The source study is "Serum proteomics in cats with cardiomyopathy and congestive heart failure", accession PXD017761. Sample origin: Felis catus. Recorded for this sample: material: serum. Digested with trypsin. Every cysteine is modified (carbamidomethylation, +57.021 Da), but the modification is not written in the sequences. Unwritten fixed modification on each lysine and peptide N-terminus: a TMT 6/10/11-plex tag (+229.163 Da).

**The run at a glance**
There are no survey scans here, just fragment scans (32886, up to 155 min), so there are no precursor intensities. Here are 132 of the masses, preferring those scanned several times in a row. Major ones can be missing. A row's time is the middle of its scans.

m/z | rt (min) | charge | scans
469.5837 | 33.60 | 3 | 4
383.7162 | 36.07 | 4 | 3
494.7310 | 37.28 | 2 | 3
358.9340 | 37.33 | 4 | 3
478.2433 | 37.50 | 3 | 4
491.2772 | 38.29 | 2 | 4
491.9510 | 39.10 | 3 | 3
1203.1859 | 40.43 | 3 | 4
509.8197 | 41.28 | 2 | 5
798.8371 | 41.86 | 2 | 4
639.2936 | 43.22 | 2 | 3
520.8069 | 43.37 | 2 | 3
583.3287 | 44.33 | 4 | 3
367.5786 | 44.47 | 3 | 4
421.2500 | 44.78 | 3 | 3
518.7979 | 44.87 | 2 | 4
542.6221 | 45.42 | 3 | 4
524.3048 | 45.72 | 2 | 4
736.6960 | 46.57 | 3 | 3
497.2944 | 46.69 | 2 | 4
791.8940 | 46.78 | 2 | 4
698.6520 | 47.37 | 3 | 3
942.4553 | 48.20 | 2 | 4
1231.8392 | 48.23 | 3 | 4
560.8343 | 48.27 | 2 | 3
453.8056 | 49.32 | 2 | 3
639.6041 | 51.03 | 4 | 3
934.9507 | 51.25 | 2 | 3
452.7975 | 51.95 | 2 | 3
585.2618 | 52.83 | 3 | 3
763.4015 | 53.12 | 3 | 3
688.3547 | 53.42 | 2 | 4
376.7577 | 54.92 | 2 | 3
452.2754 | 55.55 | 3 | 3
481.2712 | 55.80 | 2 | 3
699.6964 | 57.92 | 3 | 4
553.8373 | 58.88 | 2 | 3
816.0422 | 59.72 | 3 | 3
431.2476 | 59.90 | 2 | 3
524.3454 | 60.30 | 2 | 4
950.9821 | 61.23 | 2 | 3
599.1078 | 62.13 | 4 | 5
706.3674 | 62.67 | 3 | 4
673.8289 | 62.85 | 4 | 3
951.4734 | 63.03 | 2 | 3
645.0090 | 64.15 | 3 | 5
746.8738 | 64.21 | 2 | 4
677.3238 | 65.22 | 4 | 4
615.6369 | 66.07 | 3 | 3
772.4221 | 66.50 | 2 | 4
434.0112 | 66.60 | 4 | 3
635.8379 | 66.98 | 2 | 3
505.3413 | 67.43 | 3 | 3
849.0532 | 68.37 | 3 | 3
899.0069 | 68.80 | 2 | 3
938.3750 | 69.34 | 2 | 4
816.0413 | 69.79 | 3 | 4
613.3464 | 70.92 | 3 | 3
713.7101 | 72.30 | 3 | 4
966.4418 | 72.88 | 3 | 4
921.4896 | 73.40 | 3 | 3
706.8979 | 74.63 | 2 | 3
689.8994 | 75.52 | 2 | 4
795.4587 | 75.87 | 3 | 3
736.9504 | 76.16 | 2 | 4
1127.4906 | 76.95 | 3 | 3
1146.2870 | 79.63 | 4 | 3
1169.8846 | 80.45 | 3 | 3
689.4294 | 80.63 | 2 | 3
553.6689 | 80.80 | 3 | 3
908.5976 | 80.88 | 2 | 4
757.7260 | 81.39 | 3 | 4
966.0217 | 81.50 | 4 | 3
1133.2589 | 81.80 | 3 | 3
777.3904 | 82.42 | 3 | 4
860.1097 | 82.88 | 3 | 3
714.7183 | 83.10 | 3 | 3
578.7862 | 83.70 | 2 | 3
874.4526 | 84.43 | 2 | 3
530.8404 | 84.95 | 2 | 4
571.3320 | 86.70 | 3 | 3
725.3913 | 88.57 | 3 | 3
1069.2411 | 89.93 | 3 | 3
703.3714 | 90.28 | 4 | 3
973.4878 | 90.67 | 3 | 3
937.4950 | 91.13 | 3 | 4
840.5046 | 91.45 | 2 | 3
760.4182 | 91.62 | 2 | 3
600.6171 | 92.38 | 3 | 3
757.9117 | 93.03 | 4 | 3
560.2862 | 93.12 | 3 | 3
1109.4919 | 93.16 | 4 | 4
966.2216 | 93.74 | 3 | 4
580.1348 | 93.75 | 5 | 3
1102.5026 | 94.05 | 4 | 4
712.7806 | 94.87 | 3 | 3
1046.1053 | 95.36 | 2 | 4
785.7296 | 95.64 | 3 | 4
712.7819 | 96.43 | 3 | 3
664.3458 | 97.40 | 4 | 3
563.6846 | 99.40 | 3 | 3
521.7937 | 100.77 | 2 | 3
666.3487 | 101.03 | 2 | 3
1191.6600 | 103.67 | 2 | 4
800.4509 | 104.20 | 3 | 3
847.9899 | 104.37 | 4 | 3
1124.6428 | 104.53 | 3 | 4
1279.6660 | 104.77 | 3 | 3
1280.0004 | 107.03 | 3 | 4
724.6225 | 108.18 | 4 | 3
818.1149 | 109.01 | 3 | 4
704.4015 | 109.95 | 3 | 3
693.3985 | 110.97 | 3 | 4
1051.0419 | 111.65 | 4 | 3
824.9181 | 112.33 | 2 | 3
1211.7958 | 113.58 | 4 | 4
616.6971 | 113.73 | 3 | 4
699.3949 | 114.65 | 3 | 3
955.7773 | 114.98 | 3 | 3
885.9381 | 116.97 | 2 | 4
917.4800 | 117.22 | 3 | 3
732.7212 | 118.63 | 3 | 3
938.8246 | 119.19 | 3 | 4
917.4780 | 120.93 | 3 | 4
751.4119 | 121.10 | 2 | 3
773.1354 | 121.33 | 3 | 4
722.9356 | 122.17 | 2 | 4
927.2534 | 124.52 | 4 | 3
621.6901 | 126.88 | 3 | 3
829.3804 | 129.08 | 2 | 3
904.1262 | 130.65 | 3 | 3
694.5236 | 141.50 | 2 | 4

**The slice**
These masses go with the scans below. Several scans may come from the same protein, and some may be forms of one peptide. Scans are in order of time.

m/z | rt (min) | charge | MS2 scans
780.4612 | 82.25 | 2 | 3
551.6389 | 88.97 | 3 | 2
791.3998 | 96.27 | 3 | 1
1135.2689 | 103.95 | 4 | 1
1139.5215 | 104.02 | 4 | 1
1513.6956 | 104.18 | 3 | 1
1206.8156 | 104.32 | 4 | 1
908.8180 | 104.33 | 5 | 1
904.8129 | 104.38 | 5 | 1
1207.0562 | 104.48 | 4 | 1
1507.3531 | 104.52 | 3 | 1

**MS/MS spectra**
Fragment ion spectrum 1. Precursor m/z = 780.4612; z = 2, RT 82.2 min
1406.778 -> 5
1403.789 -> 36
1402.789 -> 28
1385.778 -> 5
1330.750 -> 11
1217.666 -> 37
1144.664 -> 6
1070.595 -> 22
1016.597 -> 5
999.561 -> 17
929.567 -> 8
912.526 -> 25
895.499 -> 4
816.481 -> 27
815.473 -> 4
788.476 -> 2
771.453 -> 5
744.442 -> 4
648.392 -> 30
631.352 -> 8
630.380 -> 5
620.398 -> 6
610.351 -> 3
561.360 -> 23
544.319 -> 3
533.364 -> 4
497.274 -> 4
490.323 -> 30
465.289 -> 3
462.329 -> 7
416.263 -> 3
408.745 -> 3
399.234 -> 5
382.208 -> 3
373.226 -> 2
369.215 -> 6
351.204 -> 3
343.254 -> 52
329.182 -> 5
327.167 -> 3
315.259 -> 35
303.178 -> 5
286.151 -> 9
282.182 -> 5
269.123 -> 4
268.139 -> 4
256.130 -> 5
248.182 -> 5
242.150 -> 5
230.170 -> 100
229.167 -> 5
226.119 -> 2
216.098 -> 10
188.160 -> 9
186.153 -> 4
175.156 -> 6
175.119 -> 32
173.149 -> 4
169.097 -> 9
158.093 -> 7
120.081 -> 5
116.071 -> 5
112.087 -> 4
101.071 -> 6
Putative peptide: LFASPAISQLQR [99%]
From: Alpha-2-macroglobulin (A2M, A0ABI7YCN6)
Assignments: y1 175.119; y2 303.178; y3 416.263; y4 544.319; y5 631.352; y6 744.442; y7 815.473; y8 912.526; y9 999.561; y10 1070.595; y11 1217.666; b1 343.254; b2 490.323; b3 561.360; b4 648.392; b6 816.481; b7 929.567; b8 1016.597; b9 1144.664; y1-17 158.093; y2-17 286.151; y3-17 399.234; y8-17 895.499; b4-18 630.380; a1 315.259; a2 462.329; a3 533.364; a4 620.398; precursor-18^2 771.453; internal-PA 169.097; internal-SQ 216.098; internal-QL 242.150; internal-ASP 256.130; internal-PAI 282.182; internal-ASPA 327.167; internal-ISQ 329.182; internal-SPAI 369.215; internal-PAISQ 497.274; immonium Q 101.071; immonium R-17 112.087; immonium F 120.081; whole tag 230.170

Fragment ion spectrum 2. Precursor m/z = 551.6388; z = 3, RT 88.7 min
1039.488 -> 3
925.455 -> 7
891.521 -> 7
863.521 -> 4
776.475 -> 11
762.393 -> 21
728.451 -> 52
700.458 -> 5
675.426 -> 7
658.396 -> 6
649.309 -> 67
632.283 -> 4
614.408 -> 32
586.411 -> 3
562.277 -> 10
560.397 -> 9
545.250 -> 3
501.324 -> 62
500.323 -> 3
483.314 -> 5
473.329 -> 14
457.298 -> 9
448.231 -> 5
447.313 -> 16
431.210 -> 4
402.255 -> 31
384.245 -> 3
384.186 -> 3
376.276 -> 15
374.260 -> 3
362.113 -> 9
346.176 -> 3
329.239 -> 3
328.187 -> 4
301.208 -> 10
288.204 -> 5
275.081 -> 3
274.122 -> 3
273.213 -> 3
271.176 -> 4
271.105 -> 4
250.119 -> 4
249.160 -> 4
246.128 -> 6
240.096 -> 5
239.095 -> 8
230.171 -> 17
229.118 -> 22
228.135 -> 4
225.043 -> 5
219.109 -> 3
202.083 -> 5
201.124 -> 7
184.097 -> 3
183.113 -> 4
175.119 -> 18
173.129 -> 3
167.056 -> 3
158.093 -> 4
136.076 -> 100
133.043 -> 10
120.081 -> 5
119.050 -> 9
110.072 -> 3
Putative peptide: ATVLNYLSNCIR [99%]
From: Alpha-2-macroglobulin (A2M, A0ABI7YCN6)
Assignments: y1 175.119; y2 288.204; y3 448.231; y4 562.277; y5 649.309; y6 762.393; y7 925.455; b1 301.208; b2 402.255; b3 501.324; b4 614.408; b5 728.451; b6 891.521; y1-17 158.093; y2-17 271.176; y3-17 431.210; y4-17 545.250; y5-17 632.283; b2-18 384.245; b3-18 483.314; a1 273.213; a2 374.260; a3 473.329; a4 586.411; a5 700.458; a6 863.521; internal-TV-28 173.129; internal-TV-18 183.113; internal-TV 201.124; internal-SN 202.083; internal-LN 228.135; internal-CI-28 246.128; internal-CI 274.122; internal-NC 275.081; internal-SNC 362.113; immonium C(cam) 133.043; immonium Y 136.076; whole tag 230.171

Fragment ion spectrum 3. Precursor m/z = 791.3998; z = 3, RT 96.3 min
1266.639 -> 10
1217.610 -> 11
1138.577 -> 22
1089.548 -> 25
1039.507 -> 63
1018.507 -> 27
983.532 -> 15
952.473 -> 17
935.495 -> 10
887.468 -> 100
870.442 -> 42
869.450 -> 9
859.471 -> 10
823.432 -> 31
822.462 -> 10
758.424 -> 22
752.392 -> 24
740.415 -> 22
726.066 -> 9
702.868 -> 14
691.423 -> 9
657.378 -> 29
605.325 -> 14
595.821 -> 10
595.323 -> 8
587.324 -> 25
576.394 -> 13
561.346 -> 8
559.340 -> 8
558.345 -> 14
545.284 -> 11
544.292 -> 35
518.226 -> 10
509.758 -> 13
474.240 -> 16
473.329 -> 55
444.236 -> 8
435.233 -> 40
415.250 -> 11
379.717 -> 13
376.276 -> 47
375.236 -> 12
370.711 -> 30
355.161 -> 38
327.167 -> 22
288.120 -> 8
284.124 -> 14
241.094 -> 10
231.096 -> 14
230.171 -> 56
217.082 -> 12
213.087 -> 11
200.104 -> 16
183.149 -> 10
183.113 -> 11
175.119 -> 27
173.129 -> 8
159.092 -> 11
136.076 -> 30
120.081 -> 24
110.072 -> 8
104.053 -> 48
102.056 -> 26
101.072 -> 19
Putative peptide: GQELTEM[Oxidation]AQVSEAFTETVR via the M+1 peak [99%]
From: Alpha-2-macroglobulin (A2M, A0ABI7YCN6)
Assignments: y1 175.119; y3 375.236; y5 605.325; y6 752.392; y7 823.432; y8 952.473; y9 1039.507; y10 1138.577; y11 1266.639; b2 415.250; b3 544.292; b4 657.378; b5 758.424; b6 887.468; b5-18 740.415; b6-18 869.450; b6-17 870.442; a6 859.471; internal-AQ 200.104; internal-TE-18 213.087; internal-SE 217.082; internal-TE 231.096; internal-SEA 288.120; immonium Q 101.072; immonium E 102.056; immonium M 104.053; immonium F 120.081; whole tag 230.171

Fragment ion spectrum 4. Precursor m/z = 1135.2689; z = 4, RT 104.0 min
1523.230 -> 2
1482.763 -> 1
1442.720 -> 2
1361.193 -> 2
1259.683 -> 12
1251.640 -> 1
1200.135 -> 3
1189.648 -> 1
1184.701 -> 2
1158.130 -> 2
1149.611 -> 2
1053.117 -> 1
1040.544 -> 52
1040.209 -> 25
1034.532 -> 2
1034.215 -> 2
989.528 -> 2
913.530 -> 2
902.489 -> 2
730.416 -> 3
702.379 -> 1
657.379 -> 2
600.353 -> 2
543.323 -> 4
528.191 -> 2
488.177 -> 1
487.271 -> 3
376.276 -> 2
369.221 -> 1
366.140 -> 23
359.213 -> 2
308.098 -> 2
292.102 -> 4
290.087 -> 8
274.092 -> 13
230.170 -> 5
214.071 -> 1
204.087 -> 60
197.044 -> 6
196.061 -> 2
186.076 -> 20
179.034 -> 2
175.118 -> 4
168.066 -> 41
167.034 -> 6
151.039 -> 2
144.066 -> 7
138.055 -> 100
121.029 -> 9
Putative peptide: AGALCLSN[Glycan:HexNAc4Hex5NeuAc1NeuGc1]DTGLGLSLPASLR via the M+2 peak [90%]
From: Alpha-2-macroglobulin (A2M, A0ABI7YCN6)
Assignments: y1 175.118; y5 543.323; y9 913.530; y12 1184.701; b5 702.379; b7 902.489; y15-18 1482.763; b13-17 1442.720; ox HexNAc fragment 138.055; ox HexNAc fragment 144.066; ox HexNAc-2H2O 168.066; ox HexNAc-H2O 186.076; ox HexNAc 204.087; ox NeuAc-H2O 274.092; ox NeuGc-H2O 290.087; ox NeuAc 292.102; ox NeuGc 308.098; ox HexHexNAc 366.140; ox Hex2HexNAc 528.191; Y0^2 1158.130; Y1^2 1259.683; Y2^2 1361.193; whole tag 230.170

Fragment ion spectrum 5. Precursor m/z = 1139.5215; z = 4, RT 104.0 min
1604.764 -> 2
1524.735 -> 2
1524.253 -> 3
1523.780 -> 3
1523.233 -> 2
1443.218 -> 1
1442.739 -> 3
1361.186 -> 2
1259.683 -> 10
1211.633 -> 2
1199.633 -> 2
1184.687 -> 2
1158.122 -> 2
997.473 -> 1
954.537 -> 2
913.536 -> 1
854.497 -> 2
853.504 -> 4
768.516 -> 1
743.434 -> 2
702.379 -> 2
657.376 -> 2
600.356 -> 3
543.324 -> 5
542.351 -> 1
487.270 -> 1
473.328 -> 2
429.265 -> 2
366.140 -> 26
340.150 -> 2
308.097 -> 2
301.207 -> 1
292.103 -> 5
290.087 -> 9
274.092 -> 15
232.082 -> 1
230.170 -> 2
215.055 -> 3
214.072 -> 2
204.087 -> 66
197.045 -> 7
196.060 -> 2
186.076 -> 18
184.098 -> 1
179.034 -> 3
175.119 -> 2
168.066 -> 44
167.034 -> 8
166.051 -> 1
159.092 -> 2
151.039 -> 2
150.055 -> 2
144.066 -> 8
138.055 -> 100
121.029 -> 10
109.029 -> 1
Putative peptide: AGALCLSNDTGLGLSLPASLR, glycosylated (about 2239 Da of glycan, composition uncertain), taking the precursor as the M+1 isotope peak [90%]
From: Alpha-2-macroglobulin (A2M, A0ABI7YCN6)
Assignments: y1 175.119; y5 543.324; y7 743.434; y9 913.536; y12 1184.687; b1 301.207; b3 429.265; b4 542.351; b5 702.379; b13-17 1442.739; ox HexNAc fragment 138.055; ox HexNAc fragment 144.066; ox HexNAc-2H2O 168.066; ox HexNAc-H2O 186.076; ox HexNAc 204.087; ox HexHexNAc 366.140; Y0^2 1158.122; Y1^2 1259.683; Y2^2 1361.186; whole tag 230.170

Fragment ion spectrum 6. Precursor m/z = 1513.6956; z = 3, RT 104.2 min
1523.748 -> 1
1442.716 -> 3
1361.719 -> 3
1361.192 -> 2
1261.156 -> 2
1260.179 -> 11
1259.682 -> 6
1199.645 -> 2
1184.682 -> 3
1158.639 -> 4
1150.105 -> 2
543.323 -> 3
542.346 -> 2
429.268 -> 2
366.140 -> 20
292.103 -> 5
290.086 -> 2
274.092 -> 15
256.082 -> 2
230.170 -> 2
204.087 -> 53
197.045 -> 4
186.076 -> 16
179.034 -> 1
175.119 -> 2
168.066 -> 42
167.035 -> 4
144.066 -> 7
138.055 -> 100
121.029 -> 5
Putative peptide: AGALCLSNDTGLGLSLPASLR with an N-glycan of about 2223 Da, composition not settled, taking the precursor as the M+1 isotope peak [90%]
From: Alpha-2-macroglobulin (A2M, A0ABI7YCN6)
Assignments: y1 175.119; y5 543.323; y12 1184.682; b3 429.268; b4 542.346; b13-17 1442.716; ox HexNAc fragment 138.055; ox HexNAc fragment 144.066; ox HexNAc-2H2O 168.066; ox HexNAc-H2O 186.076; ox HexNAc 204.087; ox HexHexNAc 366.140; Y1^2 1259.682; Y2^2 1361.192; whole tag 230.170; Y1^2 13C 1260.179

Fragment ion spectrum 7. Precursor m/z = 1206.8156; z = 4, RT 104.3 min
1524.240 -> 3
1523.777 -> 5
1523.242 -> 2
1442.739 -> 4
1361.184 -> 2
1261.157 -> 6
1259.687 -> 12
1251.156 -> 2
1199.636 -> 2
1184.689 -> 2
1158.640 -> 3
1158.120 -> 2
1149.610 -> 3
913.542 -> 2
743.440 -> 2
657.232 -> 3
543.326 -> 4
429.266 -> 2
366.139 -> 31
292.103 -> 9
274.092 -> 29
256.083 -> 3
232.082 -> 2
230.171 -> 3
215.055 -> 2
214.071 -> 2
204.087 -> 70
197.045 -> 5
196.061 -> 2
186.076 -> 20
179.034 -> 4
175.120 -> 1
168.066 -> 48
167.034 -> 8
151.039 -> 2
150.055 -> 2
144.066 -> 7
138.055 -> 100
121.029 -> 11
Putative peptide: AGALCLSNDTGLGLSLPASLR with an N-glycan of about 2508 Da, composition not settled, taking the precursor as the M+1 isotope peak [90%]
From: Alpha-2-macroglobulin (A2M, A0ABI7YCN6)
Assignments: y1 175.120; y5 543.326; y7 743.440; y9 913.542; y12 1184.689; b3 429.266; b13-17 1442.739; ox HexNAc fragment 138.055; ox HexNAc fragment 144.066; ox HexNAc-2H2O 168.066; ox HexNAc-H2O 186.076; ox HexNAc 204.087; ox HexHexNAc 366.139; Y0^2 1158.120; Y1^2 1259.687; Y4^2 1523.242; whole tag 230.171

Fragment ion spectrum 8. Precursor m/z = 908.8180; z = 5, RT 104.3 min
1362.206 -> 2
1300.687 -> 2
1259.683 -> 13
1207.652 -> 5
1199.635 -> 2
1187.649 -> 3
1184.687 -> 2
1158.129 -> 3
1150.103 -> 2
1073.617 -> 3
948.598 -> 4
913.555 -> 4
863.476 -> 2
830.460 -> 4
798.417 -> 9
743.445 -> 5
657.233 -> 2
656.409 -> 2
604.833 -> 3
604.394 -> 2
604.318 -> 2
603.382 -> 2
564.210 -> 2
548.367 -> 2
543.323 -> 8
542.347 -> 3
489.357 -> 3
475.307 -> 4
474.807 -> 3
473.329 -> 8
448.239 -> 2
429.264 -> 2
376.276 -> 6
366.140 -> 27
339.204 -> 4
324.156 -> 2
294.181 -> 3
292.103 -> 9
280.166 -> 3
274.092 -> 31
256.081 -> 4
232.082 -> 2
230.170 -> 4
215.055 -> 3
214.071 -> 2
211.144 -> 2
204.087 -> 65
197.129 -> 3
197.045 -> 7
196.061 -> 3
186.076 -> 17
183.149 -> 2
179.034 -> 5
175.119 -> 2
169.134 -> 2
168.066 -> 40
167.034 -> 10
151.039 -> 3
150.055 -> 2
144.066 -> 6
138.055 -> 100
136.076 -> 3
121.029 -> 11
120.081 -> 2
Putative peptide: AGALCLSNDTGLGLSLPASLR carrying about 2223 Da of N-glycan of unsettled composition, taking the precursor as the M+2 isotope peak [90%]
From: Alpha-2-macroglobulin (A2M, A0ABI7YCN6)
Assignments: y1 175.119; y5 543.323; y6 656.409; y7 743.445; y9 913.555; y12 1184.687; b3 429.264; b4 542.347; ox HexNAc fragment 138.055; ox HexNAc fragment 144.066; ox HexNAc-2H2O 168.066; ox HexNAc-H2O 186.076; ox HexNAc 204.087; ox HexHexNAc 366.140; Y0^2 1158.129; Y1^2 1259.683; internal-LP-28 183.149; internal-LP 211.144; whole tag 230.170

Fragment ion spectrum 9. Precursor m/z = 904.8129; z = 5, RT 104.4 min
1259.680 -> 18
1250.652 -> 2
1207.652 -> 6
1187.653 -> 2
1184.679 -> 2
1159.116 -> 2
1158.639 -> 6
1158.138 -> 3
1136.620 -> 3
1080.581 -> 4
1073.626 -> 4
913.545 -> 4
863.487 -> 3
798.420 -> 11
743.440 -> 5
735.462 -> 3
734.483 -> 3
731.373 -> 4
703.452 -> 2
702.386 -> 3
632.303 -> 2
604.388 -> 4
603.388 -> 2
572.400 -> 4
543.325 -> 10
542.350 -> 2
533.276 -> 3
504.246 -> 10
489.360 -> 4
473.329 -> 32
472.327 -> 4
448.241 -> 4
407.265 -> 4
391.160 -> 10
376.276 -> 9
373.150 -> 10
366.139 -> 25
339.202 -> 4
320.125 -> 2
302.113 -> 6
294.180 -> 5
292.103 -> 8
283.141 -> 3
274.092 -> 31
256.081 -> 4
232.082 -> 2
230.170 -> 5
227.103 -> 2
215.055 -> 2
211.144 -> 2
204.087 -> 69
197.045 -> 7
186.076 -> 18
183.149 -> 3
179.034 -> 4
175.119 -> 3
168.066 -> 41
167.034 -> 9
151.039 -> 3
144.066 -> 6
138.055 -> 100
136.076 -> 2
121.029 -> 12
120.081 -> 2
Putative peptide: AGALCLSN[Glycan:HexNAc4Hex5NeuAc2]DTGLGLSLPASLR [90%]
From: Alpha-2-macroglobulin (A2M, A0ABI7YCN6)
Assignments: y1 175.119; y5 543.325; y7 743.440; y9 913.545; b4 542.350; b5 702.386; ox HexNAc fragment 138.055; ox HexNAc fragment 144.066; ox HexNAc-2H2O 168.066; ox HexNAc-H2O 186.076; ox HexNAc 204.087; ox NeuAc-H2O 274.092; ox NeuAc 292.103; ox HexHexNAc 366.139; Y0^2 1158.138; Y1^2 1259.680; internal-LP-28 183.149; internal-LP 211.144; whole tag 230.170; Y0^2 13C 1158.639

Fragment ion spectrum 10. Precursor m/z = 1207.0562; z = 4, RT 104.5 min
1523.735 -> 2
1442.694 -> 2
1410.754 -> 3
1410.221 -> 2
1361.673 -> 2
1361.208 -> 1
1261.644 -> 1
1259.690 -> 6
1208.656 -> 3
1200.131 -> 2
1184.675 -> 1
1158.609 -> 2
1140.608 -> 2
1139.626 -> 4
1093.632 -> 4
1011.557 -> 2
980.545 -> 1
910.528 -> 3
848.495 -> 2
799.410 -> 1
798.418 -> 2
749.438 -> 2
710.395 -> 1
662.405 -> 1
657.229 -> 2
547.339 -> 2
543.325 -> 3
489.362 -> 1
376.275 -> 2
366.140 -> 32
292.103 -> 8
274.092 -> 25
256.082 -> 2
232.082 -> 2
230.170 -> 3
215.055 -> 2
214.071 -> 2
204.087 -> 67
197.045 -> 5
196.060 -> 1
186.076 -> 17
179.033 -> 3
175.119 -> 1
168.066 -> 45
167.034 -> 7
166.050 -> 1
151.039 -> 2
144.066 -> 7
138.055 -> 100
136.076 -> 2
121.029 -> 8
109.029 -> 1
Putative peptide: not identified

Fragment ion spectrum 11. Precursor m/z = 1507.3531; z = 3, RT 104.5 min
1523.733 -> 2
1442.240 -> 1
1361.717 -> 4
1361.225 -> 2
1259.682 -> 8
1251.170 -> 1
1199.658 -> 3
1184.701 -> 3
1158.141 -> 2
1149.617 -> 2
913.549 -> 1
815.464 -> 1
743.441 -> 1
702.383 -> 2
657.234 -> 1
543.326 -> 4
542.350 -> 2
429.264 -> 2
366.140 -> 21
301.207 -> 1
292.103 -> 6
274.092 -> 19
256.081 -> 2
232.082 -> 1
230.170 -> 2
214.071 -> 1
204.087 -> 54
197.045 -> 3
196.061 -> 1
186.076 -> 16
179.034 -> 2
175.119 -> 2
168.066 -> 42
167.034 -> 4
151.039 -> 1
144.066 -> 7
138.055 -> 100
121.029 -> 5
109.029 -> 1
Putative peptide: AGALCLSN[Glycan:HexNAc4Hex5NeuAc2]DTGLGLSLPASLR [90%]
From: Alpha-2-macroglobulin (A2M, A0ABI7YCN6)
Assignments: y1 175.119; y5 543.326; y7 743.441; y9 913.549; y12 1184.701; b1 301.207; b3 429.264; b4 542.350; b5 702.383; b6 815.464; ox HexNAc fragment 138.055; ox HexNAc fragment 144.066; ox HexNAc-2H2O 168.066; ox HexNAc-H2O 186.076; ox HexNAc 204.087; ox NeuAc-H2O 274.092; ox NeuAc 292.103; ox HexHexNAc 366.140; ox HexHexNAcNeuAc 657.234; Y0^2 1158.141; Y1^2 1259.682; Y2^2 1361.225; Y3^2 1442.240; whole tag 230.170; Y2^2 13C 1361.717

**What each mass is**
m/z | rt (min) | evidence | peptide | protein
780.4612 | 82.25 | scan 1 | LFASPAISQLQR | A2M
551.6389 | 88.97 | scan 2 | ATVLNYLSNCIR | A2M
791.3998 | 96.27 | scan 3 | GQELTEM[Oxidation]AQVSEAFTETVR via the M+1 peak | A2M
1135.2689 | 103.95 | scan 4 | AGALCLSN[Glycan:HexNAc4Hex5NeuAc1NeuGc1]DTGLGLSLPASLR via the M+2 peak | A2M
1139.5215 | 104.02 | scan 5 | AGALCLSNDTGLGLSLPASLR carrying about 2239 Da of N-glycan of unsettled composition, taking the precursor as the M+1 isotope peak | A2M
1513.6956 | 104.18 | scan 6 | AGALCLSNDTGLGLSLPASLR carrying about 2223 Da of N-glycan of unsettled composition, taking the precursor as the M+1 isotope peak | A2M
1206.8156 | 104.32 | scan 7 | AGALCLSNDTGLGLSLPASLR, glycosylated (about 2508 Da of glycan, composition uncertain), taking the precursor as the M+1 isotope peak | A2M
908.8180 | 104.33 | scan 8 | AGALCLSNDTGLGLSLPASLR carrying about 2223 Da of N-glycan of unsettled composition, taking the precursor as the M+2 isotope peak | A2M
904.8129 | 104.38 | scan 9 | AGALCLSN[Glycan:HexNAc4Hex5NeuAc2]DTGLGLSLPASLR | A2M
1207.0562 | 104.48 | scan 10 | unknown | -
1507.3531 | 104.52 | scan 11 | AGALCLSN[Glycan:HexNAc4Hex5NeuAc2]DTGLGLSLPASLR | A2M

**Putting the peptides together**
- Scans 1, 2, 3, 4, 5, 6, 7, 8, 9 and 11: 4 peptides of Alpha-2-macroglobulin (A2M, A0ABI7YCN6). These scans cover residues 694-724, 759-779 and 804-815 of its 1464 residues.